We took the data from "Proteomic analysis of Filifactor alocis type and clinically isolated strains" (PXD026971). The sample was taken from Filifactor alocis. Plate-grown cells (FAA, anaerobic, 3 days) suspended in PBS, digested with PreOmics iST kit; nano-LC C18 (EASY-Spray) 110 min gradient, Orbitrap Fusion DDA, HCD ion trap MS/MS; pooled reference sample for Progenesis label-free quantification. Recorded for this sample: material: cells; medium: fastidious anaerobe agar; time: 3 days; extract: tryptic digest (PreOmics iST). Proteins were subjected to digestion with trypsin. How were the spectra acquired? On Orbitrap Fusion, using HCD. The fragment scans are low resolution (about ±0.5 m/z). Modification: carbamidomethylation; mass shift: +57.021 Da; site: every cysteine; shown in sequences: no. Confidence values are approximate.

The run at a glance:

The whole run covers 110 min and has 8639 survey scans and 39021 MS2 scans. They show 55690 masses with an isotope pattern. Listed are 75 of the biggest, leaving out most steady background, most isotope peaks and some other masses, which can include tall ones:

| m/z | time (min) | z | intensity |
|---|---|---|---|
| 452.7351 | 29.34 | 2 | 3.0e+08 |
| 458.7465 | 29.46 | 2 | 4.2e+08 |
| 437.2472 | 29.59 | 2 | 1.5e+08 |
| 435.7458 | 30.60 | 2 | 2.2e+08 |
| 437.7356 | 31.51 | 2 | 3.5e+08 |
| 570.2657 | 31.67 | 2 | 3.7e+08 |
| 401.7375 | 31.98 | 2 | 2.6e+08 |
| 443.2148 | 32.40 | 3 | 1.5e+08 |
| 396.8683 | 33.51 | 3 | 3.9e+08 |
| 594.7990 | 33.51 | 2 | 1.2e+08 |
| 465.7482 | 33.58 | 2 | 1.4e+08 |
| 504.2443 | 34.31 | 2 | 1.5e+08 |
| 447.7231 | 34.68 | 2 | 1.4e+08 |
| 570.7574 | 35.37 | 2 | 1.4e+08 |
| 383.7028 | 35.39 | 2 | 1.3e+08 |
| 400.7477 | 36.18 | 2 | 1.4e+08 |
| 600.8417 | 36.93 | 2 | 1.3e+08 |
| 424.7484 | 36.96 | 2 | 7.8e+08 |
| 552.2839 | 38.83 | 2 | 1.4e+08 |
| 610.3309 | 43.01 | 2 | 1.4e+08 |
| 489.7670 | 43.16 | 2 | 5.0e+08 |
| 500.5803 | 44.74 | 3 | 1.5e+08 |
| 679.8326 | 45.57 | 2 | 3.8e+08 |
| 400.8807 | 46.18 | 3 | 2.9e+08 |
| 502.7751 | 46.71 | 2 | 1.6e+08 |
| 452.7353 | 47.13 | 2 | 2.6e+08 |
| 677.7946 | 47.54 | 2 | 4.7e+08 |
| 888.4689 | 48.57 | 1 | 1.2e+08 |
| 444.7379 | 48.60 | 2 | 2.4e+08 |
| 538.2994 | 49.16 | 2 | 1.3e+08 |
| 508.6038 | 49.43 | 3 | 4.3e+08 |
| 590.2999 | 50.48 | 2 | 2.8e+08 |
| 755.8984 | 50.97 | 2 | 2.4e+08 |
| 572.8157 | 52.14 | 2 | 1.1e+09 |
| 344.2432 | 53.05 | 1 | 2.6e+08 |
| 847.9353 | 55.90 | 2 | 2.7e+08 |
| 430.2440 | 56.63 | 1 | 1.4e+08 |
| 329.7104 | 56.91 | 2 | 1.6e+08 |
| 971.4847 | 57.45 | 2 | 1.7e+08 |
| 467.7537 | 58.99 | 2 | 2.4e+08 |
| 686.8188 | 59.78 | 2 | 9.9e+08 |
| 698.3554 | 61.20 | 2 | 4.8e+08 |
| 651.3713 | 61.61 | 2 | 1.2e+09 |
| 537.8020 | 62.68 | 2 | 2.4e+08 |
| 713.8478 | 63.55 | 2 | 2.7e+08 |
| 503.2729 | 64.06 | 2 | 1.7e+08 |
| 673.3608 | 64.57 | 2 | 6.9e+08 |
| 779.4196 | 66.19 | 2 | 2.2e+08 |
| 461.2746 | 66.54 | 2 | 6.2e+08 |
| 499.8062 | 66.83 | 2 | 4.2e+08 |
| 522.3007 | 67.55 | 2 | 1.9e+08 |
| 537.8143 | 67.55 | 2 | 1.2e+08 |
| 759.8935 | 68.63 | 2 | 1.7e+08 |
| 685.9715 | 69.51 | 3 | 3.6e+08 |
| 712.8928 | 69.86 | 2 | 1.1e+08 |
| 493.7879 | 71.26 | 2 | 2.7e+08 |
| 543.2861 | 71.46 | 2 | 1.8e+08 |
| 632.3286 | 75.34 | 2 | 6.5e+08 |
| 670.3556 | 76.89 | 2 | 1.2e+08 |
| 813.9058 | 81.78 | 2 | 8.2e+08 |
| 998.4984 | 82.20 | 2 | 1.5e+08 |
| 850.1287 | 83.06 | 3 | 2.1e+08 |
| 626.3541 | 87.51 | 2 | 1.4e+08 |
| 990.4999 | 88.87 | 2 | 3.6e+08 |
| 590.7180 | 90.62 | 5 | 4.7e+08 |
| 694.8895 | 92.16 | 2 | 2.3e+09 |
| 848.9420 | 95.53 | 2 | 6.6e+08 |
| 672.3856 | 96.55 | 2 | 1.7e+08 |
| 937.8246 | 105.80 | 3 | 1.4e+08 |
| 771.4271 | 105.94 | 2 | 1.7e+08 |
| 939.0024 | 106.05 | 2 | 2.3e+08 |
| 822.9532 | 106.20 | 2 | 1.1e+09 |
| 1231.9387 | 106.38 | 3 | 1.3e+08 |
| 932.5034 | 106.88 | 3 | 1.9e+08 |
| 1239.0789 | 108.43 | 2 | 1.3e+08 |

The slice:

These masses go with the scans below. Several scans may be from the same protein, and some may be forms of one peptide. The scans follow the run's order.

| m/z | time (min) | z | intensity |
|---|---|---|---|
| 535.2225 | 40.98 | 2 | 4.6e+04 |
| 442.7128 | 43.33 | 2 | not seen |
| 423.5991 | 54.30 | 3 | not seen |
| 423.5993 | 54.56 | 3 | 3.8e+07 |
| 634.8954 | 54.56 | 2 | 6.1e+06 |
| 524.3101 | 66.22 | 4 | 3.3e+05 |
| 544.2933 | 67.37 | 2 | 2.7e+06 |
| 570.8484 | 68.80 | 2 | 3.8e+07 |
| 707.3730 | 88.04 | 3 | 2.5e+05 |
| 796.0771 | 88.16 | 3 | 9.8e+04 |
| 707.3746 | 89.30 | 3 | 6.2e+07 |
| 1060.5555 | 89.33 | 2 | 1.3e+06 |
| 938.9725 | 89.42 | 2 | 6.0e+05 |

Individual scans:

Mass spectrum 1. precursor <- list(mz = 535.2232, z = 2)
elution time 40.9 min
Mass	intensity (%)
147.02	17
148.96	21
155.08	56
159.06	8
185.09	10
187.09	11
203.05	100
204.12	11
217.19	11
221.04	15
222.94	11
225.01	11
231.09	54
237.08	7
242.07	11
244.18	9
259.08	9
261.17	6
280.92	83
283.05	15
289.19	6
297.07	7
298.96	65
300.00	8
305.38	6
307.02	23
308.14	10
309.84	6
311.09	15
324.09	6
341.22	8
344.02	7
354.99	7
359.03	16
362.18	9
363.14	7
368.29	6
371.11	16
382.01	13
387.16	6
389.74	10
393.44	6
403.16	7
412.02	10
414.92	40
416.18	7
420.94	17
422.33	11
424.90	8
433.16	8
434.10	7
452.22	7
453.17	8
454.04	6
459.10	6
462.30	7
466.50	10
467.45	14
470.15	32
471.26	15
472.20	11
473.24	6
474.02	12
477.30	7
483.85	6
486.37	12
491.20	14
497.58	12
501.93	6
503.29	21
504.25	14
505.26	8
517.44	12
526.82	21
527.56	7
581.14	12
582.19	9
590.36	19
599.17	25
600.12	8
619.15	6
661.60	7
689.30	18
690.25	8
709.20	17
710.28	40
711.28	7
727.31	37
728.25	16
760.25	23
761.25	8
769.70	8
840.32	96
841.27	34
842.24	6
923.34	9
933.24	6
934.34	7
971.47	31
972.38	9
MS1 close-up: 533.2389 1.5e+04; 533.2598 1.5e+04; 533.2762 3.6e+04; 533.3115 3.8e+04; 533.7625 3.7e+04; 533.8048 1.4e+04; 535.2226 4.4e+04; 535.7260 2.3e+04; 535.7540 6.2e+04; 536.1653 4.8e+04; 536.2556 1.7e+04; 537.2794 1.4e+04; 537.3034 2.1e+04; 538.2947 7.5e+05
Peptide call: not identified

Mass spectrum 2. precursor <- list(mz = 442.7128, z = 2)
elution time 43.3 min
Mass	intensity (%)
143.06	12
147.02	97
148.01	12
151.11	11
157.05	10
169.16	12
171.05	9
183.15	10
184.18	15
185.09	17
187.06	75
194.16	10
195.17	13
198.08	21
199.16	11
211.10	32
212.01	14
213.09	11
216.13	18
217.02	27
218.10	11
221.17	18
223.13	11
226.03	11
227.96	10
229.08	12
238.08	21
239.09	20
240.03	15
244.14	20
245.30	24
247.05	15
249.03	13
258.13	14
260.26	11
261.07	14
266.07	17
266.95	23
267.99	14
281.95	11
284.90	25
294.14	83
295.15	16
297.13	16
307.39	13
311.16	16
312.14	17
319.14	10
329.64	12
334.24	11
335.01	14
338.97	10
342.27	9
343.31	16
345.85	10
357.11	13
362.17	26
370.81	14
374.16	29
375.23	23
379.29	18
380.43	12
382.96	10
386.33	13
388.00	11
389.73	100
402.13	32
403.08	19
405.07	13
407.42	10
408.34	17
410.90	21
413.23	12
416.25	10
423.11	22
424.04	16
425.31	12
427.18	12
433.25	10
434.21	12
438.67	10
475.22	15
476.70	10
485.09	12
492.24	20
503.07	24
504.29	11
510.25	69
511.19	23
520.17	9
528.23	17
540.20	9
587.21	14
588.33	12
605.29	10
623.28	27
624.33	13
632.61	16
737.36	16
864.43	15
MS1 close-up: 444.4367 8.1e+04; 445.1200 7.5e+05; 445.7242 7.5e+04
Peptide call: M[+15.9949]LESNFK [0.55]; else M[+15.9949]LEANYK [0.10]
Another sequence also explains some of the peaks.
Protein: Helicase C-terminal domain protein (HMPREF0389_00193, D6GRI7), if the peptide is right
Annotation for the leading candidate: y1 = 147.02; b2 = 261.07; y2 = 294.14; a3 = 362.17; y3 = 408.34; y6 = 737.36

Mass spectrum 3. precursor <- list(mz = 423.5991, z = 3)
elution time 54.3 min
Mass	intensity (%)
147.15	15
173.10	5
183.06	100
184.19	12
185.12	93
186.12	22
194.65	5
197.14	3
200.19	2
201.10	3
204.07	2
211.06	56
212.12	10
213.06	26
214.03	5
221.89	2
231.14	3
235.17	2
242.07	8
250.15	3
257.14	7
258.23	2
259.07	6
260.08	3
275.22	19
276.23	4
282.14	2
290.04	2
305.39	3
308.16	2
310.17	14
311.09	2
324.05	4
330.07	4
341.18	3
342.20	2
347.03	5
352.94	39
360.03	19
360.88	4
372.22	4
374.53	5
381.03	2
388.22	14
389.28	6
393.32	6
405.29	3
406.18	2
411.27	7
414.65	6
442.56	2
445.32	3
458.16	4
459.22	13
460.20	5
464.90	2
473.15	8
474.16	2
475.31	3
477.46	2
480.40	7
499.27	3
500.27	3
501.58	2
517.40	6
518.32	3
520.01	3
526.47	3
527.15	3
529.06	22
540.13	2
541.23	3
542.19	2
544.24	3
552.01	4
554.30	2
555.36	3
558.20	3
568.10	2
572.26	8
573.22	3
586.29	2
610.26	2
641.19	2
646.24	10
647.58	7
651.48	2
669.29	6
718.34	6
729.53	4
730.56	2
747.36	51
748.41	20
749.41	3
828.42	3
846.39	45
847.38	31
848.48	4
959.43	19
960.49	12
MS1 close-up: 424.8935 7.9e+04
Peptide call: VLPLVTEEIKK [0.99]
Protein: Electron transfer flavoprotein FAD-binding domain protein (etfA, D6GPW9)
Annotation: y1 = 147.15; a2 = 185.12; b2 = 213.06; y2 = 275.22; a3 = 282.14; b3 = 310.17; y9^3 = 352.94; y3 = 388.22; y4-H2O = 499.27; y9^2 = 529.06; y5 = 646.24; y6 = 747.36; y6 M+1 = 748.41; y7 = 846.39; y7 M+1 = 847.38; y8 = 959.43; y8 M+1 = 960.49

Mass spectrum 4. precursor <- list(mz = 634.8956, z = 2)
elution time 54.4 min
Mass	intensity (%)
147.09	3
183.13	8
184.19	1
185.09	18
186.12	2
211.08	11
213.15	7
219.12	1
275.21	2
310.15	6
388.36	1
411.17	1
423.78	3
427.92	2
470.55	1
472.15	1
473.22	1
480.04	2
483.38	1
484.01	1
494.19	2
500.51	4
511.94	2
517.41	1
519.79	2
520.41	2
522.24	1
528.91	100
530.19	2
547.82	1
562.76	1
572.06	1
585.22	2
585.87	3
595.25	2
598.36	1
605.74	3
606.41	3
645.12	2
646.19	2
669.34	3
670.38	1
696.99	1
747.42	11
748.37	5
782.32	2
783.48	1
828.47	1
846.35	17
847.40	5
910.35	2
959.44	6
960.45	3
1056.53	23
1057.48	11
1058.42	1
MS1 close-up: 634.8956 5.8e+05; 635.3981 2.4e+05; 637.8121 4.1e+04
Same neutral mass as scan 3, at another charge and at about the same time. Recurring here: that scan's b2, b3, y1, y5, y6, y7, y8 and y9^2.
Peptide call: VLPLVTEEIKK [0.99]
Protein: Electron transfer flavoprotein FAD-binding domain protein (etfA, D6GPW9)
Annotation: y1 = 147.09; a2 = 185.09; b2 = 213.15; b3 = 310.15; y7^2 = 423.78; y9-H2O^2 = 519.79; y9^2 = 528.91; b6-NH3 = 606.41; y5 = 646.19; y6 = 747.42; y6 M+1 = 748.37; y7 = 846.35; y7 M+1 = 847.40; y8 = 959.44; y8 M+1 = 960.45; y9 = 1056.53; y9 M+1 = 1057.48

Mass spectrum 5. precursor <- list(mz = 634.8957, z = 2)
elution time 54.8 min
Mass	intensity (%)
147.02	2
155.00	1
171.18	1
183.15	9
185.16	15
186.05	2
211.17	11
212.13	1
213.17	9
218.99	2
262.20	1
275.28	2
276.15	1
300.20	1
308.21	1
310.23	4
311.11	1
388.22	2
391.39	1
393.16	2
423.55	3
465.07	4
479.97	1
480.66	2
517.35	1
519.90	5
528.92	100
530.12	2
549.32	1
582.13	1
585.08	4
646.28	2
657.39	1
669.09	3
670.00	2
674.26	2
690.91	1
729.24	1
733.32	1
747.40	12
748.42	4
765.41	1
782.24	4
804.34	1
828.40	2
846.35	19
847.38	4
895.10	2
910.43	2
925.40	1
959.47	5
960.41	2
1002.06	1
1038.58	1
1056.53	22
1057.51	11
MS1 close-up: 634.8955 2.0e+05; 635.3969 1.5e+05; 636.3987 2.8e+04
Same precursor as scan 4 and at about the same time. Recurring here: that scan's b2, b3, y6, y7, y8, y9 and y9^2.
Peptide call: VLPLVTEEIKK [0.99]
Protein: Electron transfer flavoprotein FAD-binding domain protein (etfA, D6GPW9)
Annotation: a2 = 185.16; b2 = 213.17; b3 = 310.23; y8^2 = 480.66; y9-H2O^2 = 519.90; y9^2 = 528.92; y6 = 747.40; y6 M+1 = 748.42; y7-H2O = 828.40; y7 = 846.35; y7 M+1 = 847.38; y8 = 959.47; y8 M+1 = 960.41; y9 = 1056.53; y9 M+1 = 1057.51

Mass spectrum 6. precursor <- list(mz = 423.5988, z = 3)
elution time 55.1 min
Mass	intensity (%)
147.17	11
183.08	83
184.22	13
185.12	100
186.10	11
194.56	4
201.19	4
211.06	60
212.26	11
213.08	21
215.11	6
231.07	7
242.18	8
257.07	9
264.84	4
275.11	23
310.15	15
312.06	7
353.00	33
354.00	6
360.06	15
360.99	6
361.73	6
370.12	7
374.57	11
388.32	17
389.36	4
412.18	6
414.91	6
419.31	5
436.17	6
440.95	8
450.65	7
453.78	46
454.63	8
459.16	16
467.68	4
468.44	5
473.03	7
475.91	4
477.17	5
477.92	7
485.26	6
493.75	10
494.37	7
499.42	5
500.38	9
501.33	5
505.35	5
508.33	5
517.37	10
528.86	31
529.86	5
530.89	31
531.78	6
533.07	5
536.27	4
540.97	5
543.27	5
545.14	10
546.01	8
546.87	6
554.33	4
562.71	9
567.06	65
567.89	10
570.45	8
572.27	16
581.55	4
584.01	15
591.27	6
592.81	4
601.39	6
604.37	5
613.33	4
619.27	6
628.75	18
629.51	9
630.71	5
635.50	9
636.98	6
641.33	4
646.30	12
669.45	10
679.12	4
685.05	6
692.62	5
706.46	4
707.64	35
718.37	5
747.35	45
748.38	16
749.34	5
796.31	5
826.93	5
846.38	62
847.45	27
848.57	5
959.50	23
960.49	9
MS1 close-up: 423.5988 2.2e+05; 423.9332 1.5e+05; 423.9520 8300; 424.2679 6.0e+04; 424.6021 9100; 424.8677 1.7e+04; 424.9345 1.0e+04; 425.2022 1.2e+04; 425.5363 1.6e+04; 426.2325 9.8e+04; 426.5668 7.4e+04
Same precursor as scan 3. Recurring here: scan 3's y2, y3, y5, y6, y7, y8, y9^2 and y9^3.
Peptide call: VLPLVTEEIKK [0.99]
Protein: Electron transfer flavoprotein FAD-binding domain protein (etfA, D6GPW9)
Annotation: y1 = 147.17; a2 = 185.12; b2 = 213.08; y2-H2O = 257.07; y2 = 275.11; b3 = 310.15; y9^3 = 353.00; y6^2 = 374.57; y3 = 388.32; y3 M+1 = 389.36; y4 = 517.37; y9^2 = 528.86; y5 = 646.30; y6 = 747.35; y6 M+1 = 748.38; y7 = 846.38; y7 M+1 = 847.45; y8 = 959.50; y8 M+1 = 960.49

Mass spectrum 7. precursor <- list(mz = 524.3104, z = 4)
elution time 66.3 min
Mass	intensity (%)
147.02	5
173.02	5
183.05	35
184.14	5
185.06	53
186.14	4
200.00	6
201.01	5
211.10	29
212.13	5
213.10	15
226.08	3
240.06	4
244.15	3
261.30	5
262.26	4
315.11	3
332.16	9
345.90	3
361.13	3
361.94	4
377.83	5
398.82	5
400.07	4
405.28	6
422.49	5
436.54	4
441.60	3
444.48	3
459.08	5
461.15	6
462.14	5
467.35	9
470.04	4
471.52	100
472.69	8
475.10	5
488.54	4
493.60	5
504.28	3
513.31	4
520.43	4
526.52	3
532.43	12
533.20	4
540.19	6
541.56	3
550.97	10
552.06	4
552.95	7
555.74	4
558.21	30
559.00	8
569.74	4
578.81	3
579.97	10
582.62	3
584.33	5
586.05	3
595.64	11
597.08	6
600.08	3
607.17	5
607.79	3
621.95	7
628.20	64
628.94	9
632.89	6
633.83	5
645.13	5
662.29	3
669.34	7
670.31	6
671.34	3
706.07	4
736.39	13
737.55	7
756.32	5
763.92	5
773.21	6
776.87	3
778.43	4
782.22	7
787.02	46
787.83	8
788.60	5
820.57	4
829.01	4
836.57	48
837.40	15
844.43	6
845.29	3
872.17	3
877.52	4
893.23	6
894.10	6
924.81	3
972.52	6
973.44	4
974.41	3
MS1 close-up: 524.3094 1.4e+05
Relative to scan 4, this peptide measures about 825.44 Da heavier. Shared peaks include scan 4's b2 and y1. Shifted by that mass, divided by the ion's charge: scan 4's y7^2 to 836.57 (y15^2 here).
Peptide call: VLPLVTEEIKKAQLAEANK [0.99]
Protein: Electron transfer flavoprotein FAD-binding domain protein (etfA, D6GPW9)
Annotation: y1 = 147.02; a2 = 185.06; b2 = 213.10; y3 = 332.16; y4 = 461.15; y5 = 532.43; y10^2 = 550.97; y15^3 = 558.21; y16^3 = 595.64; y17^3 = 628.20; y13^2 = 736.39; y14^2 = 787.02; y15^2 = 836.57; y8 = 844.43; y8 M+1 = 845.29; y9 = 972.52; y9 M+1 = 973.44

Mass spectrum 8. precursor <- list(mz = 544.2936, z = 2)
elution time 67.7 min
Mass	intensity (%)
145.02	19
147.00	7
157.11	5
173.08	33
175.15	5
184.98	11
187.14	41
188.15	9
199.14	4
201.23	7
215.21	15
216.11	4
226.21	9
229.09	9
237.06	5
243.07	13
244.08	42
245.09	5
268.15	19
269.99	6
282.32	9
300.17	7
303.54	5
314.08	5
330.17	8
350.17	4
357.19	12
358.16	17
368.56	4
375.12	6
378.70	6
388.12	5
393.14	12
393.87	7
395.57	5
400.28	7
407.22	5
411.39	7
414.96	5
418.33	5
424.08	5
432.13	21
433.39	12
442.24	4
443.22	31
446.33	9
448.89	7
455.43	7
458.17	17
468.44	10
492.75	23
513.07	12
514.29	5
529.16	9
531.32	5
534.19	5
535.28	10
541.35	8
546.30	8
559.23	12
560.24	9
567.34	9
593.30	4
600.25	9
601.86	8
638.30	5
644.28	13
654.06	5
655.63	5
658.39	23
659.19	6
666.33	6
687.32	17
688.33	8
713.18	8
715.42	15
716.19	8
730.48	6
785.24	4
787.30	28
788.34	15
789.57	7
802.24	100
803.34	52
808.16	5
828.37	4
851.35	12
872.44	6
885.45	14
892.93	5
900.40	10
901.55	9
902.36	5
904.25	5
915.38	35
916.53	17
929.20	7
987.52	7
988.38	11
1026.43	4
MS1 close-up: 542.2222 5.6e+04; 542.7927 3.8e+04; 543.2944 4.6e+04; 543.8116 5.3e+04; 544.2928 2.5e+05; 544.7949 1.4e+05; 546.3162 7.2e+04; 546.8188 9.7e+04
Peptide call: ATIDSGWLPK [0.99]
Protein: Electron transfer flavoprotein FAD-binding domain protein (etfA, D6GPW9)
Annotation: a2 = 145.02; y1 = 147.00; b2 = 173.08; y2 = 244.08; b3-H2O = 268.15; y3 = 357.19; y8^2 = 458.17; precursor-H2O^2 = 535.28; y5 = 600.25; y6 = 687.32; y6 M+1 = 688.33; b7-H2O = 713.18; y7 = 802.24; y7 M+1 = 803.34; y8 = 915.38; y8 M+1 = 916.53

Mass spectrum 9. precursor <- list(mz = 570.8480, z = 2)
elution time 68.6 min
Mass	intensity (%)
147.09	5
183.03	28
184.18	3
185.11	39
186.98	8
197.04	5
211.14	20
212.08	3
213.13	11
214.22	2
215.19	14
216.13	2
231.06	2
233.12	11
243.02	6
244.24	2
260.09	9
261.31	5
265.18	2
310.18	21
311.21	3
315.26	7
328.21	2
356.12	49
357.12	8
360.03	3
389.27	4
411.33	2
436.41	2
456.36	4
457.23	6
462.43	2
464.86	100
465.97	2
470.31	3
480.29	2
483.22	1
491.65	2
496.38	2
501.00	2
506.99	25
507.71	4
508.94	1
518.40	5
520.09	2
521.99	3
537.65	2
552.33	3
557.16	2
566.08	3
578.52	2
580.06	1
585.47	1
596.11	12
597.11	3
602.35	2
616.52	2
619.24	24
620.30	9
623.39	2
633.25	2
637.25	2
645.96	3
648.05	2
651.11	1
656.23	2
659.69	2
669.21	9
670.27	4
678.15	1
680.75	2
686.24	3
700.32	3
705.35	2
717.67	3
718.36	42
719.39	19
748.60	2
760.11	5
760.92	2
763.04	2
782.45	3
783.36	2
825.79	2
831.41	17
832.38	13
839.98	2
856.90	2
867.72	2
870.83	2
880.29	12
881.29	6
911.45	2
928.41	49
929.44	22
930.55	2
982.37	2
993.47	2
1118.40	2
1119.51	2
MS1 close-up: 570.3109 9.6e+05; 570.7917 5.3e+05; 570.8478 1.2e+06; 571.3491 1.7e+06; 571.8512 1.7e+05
Against scan 6, the neutral mass is about 128.09 Da lighter. The peaks in common include scan 6's b2, b3 and y1. Moved by the same mass: scan 6's y3 to 260.09 (y2 here), y4 to 389.27 (y3 here), y6 to 619.24 (y5 here), y7 to 718.36 (y6 here), y8 to 831.41 (y7 here).
Peptide call: VLPLVTEEIK [0.99]
Protein: Electron transfer flavoprotein FAD-binding domain protein (etfA, D6GPW9)
Annotation: y1 = 147.09; a2 = 185.11; b2 = 213.13; y2-NH3 = 243.02; y2 = 260.09; b3 = 310.18; y3 = 389.27; y8^2 = 464.86; y5 = 619.24; y5 M+1 = 620.30; y6-H2O = 700.32; y6 = 718.36; y6 M+1 = 719.39; y7 = 831.41; y8 = 928.41; y8 M+1 = 929.44

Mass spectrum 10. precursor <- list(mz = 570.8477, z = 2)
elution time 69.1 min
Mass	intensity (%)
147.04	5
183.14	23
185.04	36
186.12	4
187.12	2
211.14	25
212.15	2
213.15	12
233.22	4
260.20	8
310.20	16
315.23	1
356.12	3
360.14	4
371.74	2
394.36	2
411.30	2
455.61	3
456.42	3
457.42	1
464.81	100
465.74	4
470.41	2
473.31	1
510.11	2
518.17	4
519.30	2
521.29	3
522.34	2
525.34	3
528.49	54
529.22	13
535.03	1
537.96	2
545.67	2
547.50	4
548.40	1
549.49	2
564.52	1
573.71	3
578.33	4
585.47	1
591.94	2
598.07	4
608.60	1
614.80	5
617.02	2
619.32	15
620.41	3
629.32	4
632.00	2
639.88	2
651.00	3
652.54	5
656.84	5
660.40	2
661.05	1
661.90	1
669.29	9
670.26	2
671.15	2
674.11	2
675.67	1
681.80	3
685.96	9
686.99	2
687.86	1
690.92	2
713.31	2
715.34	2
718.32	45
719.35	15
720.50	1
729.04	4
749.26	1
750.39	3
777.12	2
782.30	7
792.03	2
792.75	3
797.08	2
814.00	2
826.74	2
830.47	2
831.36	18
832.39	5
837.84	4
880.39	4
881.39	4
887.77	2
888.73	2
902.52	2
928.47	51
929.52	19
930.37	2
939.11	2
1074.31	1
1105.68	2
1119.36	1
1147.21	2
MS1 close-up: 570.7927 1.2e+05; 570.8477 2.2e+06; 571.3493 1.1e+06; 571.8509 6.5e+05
The same precursor as scan 9 and at about the same time. Recurring here: that scan's b3, y1, y2, y5, y6, y7, y8 and y8^2.
Peptide call: VLPLVTEEIK [0.99]
Protein: Electron transfer flavoprotein FAD-binding domain protein (etfA, D6GPW9)
Annotation: y1 = 147.04; a2 = 185.04; b2 = 213.15; y2 = 260.20; b3 = 310.20; y8^2 = 464.81; y4 = 518.17; y4 M+1 = 519.30; y9^2 = 521.29; y5 = 619.32; y5 M+1 = 620.41; y6 = 718.32; y6 M+1 = 719.35; y7 = 831.36; y7 M+1 = 832.39; y8 = 928.47; y8 M+1 = 929.52

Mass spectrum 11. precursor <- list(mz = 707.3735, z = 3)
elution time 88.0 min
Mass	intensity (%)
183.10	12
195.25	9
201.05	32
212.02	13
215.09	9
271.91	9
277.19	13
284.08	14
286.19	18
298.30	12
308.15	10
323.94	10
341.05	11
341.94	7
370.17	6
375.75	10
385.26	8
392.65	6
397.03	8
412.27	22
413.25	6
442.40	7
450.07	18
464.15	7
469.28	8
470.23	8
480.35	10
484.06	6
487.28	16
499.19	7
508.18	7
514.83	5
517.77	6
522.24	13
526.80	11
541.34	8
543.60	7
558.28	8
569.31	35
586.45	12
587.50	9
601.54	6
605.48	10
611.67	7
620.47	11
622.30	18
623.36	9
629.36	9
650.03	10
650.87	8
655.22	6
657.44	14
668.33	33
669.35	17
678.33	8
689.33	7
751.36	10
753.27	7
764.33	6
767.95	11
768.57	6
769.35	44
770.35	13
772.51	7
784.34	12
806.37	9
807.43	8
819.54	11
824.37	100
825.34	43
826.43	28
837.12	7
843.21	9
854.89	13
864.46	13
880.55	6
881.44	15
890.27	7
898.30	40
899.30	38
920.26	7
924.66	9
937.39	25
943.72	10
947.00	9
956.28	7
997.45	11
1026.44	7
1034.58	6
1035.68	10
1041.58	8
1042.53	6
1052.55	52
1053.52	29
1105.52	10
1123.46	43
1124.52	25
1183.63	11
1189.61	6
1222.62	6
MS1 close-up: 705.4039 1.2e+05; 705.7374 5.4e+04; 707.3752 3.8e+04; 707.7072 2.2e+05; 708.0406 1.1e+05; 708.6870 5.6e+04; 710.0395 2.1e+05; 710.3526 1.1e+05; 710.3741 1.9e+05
Peptide call: NPEAPIFEVADIGVVGDLHK [0.98]
Protein: Electron transfer flavoprotein FAD-binding domain protein (etfA, D6GPW9)
Annotation: b2 = 212.02; y2 = 284.08; b3 = 341.05; b4 = 412.27; b4 M+1 = 413.25; y9^2 = 469.28; y10^2 = 526.80; y5 = 569.31; b6 = 622.30; b6 M+1 = 623.36; y6 = 668.33; y6 M+1 = 669.35; b7-H2O = 751.36; b7 = 769.35; b7 M+1 = 770.35; y15^2 or y8-H2O = 806.37; y8 = 824.37; y8 M+1 = 825.34; y16^2 = 854.89; b8-NH3 or y17-H2O^2 = 881.44; b8 = 898.30; y9 = 937.39; b9 = 997.45; y10 = 1052.55; y10 M+1 = 1053.52; y11 = 1123.46; y11 M+1 = 1124.52; b11 = 1183.63; y12 = 1222.62

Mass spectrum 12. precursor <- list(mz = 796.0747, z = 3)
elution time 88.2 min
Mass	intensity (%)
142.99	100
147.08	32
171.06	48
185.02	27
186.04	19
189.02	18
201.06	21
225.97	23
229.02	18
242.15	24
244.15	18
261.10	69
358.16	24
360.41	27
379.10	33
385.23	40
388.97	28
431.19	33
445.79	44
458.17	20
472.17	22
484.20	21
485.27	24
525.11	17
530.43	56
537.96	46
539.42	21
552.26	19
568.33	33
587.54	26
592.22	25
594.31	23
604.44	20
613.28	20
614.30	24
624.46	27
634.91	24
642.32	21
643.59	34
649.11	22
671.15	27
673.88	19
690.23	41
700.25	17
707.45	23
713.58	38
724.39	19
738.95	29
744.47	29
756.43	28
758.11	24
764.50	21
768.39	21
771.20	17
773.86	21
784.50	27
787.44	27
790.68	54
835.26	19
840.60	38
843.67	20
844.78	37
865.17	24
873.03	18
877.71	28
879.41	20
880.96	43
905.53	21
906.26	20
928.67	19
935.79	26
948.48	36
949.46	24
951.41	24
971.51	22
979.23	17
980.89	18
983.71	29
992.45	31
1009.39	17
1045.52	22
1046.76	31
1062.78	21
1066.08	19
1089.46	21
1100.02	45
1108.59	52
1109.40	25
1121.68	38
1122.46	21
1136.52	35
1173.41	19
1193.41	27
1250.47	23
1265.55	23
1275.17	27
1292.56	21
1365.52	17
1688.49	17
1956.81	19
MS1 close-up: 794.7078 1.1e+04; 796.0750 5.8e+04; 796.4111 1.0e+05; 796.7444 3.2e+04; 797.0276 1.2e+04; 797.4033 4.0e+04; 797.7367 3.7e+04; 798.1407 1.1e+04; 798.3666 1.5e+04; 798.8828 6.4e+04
Peptide call: GISGAIQHLAGMEESDFIVAVNK [0.99]
Protein: Electron transfer flavoprotein FAD-binding domain protein (etfA, D6GPW9)
Annotation: a2 = 142.99; y1 = 147.08; b2 = 171.06; y2 = 261.10; a5 = 358.16; y4 = 431.19; y5 = 530.43; y16^3 = 587.54; b8 = 764.50; y8 = 905.53; b10 = 948.48; b10 M+1 = 949.46; y9 = 992.45; y21^2 = 1108.59; y10 = 1121.68; b12 = 1136.52; y11 = 1250.47; b13 = 1265.55

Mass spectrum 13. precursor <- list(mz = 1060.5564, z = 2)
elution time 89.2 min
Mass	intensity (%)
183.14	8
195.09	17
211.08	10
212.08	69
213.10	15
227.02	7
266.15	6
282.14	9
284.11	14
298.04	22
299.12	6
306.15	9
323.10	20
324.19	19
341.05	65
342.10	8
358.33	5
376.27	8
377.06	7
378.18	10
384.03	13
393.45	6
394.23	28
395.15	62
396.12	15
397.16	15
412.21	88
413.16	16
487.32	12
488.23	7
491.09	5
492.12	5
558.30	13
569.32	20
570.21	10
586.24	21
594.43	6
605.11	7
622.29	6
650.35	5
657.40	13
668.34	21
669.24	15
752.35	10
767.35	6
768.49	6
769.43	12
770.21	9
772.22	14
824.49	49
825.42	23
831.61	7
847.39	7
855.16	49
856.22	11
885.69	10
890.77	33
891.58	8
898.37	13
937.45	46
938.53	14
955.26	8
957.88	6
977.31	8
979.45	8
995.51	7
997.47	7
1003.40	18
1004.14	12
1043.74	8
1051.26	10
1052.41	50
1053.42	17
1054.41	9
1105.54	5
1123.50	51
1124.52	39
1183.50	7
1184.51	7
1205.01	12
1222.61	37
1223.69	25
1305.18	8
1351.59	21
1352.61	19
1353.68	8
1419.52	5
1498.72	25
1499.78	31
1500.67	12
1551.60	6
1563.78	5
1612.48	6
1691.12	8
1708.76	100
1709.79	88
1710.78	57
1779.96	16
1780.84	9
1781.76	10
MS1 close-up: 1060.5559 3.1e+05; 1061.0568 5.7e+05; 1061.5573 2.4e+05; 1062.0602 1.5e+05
The same neutral mass as scan 11, at another charge. Shared peaks include scan 11's y5, y6, y8, y9, y10, y11, y12 and y16^2.
Peptide call: NPEAPIFEVADIGVVGDLHK [0.99]
Protein: Electron transfer flavoprotein FAD-binding domain protein (etfA, D6GPW9)
Annotation: b2-NH3 = 195.09; b2 = 212.08; y2-H2O = 266.15; y2 = 284.11; b3-H2O = 323.10; b3 = 341.05; a4 = 384.03; b4-H2O = 394.23; b4-NH3 = 395.15; b4-NH3 M+1 = 396.12; y3 = 397.16; b4 = 412.21; b4 M+1 = 413.16; b5-H2O = 491.09; y5 = 569.32; b6-NH3 = 605.11; b6 = 622.29; y6-H2O = 650.35; y6 = 668.34; b7-NH3 = 752.35; y7 = 767.35; b7 = 769.43; y8 = 824.49; y8 M+1 = 825.42; y16^2 = 855.16; y17^2 = 890.77; b8 = 898.37; y9 = 937.45; y9 M+1 = 938.53; b9-H2O = 979.45; b9 = 997.47; y19^2 = 1003.40; y10 = 1052.41; y10 M+1 = 1053.42; y11-H2O = 1105.54; y11 = 1123.50; y11 M+1 = 1124.52; b11 = 1183.50; y12 = 1222.61; y12 M+1 = 1223.69; y13 = 1351.59; y13 M+1 = 1352.61; y14 = 1498.72; b15 = 1551.60; y16 = 1708.76; y16 M+1 = 1709.79; y17 = 1779.96; y17 M+1 = 1780.84

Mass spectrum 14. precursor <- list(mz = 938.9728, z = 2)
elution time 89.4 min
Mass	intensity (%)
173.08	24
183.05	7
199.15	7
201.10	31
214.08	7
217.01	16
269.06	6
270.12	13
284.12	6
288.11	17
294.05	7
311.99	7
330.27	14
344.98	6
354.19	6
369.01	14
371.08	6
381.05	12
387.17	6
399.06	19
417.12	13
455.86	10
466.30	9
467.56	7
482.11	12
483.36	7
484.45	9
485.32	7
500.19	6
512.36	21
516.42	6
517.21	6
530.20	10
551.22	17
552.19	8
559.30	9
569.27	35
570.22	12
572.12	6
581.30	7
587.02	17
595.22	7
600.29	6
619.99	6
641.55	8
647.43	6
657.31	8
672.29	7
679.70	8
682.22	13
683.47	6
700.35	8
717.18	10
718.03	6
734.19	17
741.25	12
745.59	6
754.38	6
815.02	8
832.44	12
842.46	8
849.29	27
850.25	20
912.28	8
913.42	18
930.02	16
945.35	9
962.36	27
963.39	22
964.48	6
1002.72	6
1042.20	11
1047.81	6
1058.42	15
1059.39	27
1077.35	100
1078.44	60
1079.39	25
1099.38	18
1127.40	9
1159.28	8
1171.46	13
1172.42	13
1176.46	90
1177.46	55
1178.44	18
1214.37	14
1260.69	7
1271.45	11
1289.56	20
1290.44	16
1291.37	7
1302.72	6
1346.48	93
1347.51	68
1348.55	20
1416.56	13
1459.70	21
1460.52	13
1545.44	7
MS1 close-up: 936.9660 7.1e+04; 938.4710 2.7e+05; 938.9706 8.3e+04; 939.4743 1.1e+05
Peptide call: unassigned

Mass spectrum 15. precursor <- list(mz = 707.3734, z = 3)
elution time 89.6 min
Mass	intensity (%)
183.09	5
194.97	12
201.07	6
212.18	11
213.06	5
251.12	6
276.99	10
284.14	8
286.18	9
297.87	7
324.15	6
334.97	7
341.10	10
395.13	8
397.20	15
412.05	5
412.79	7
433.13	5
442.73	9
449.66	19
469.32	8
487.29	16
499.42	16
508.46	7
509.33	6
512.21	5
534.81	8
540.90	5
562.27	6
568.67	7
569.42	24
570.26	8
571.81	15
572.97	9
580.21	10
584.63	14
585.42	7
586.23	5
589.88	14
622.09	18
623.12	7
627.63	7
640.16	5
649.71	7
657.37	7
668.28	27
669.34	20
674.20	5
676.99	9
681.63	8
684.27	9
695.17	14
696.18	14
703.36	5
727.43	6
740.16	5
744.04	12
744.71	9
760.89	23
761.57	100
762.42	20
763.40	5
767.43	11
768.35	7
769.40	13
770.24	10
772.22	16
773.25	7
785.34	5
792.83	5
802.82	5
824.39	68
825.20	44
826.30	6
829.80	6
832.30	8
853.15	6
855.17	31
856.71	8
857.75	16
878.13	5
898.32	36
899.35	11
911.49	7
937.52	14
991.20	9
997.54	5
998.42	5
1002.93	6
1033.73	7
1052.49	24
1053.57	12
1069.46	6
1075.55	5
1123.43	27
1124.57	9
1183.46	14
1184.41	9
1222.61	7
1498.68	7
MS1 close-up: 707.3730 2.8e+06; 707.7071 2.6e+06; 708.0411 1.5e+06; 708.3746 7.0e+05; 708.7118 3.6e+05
Same neutral mass as scan 13, in a different charge state and at about the same time. The peaks in common include scan 13's y7, y8, y9, y10, y11, y12, y14 and y16^2.
Peptide call: NPEAPIFEVADIGVVGDLHK [0.99]
Protein: Electron transfer flavoprotein FAD-binding domain protein (etfA, D6GPW9)
Annotation: b2-NH3 = 194.97; y2 = 284.14; b3 = 341.10; b4-NH3 = 395.13; y3 = 397.20; b4 = 412.05; y8^2 = 412.79; b8^2 = 449.66; y9^2 = 469.32; y4 = 512.21; b10^2 = 534.81; y11^2 = 562.27; y6 = 668.28; y7 = 767.43; y7 M+1 = 768.35; b7 = 769.40; y8 = 824.39; y8 M+1 = 825.20; y16^2 = 855.17; b8 = 898.32; b8 M+1 = 899.35; y9 = 937.52; b9 = 997.54; y10 = 1052.49; y10 M+1 = 1053.57; y11 = 1123.43; y11 M+1 = 1124.57; b11 = 1183.46; b11 M+1 = 1184.41; y12 = 1222.61; y14 = 1498.68

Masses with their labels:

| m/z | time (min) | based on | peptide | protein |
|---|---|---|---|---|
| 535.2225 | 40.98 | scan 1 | unknown | - |
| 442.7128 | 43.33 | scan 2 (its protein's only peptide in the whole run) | M[+15.9949]LESNFK (uncertain) | Helicase C-terminal domain protein (D6GRI7), if the peptide is right (rests on one peptide) |
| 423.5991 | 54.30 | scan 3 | VLPLVTEEIKK | etfA |
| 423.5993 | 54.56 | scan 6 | VLPLVTEEIKK | etfA |
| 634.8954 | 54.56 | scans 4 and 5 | VLPLVTEEIKK | etfA |
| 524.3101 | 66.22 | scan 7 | VLPLVTEEIKKAQLAEANK | etfA |
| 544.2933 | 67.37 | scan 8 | ATIDSGWLPK | etfA |
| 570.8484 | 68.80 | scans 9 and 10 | VLPLVTEEIK | etfA |
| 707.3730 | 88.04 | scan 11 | NPEAPIFEVADIGVVGDLHK | etfA |
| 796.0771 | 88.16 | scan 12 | GISGAIQHLAGMEESDFIVAVNK | etfA |
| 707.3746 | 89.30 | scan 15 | NPEAPIFEVADIGVVGDLHK | etfA |
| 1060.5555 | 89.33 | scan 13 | NPEAPIFEVADIGVVGDLHK | etfA |
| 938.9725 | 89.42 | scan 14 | unknown | - |

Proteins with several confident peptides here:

- Scans 3, 4, 5, 6, 7, 8, 9, 10, 11, 12, 13 and 15: 6 peptides of Electron transfer flavoprotein FAD-binding domain protein (etfA, D6GPW9). These scans cover residues 239-248 and 268-329 of its 329 residues.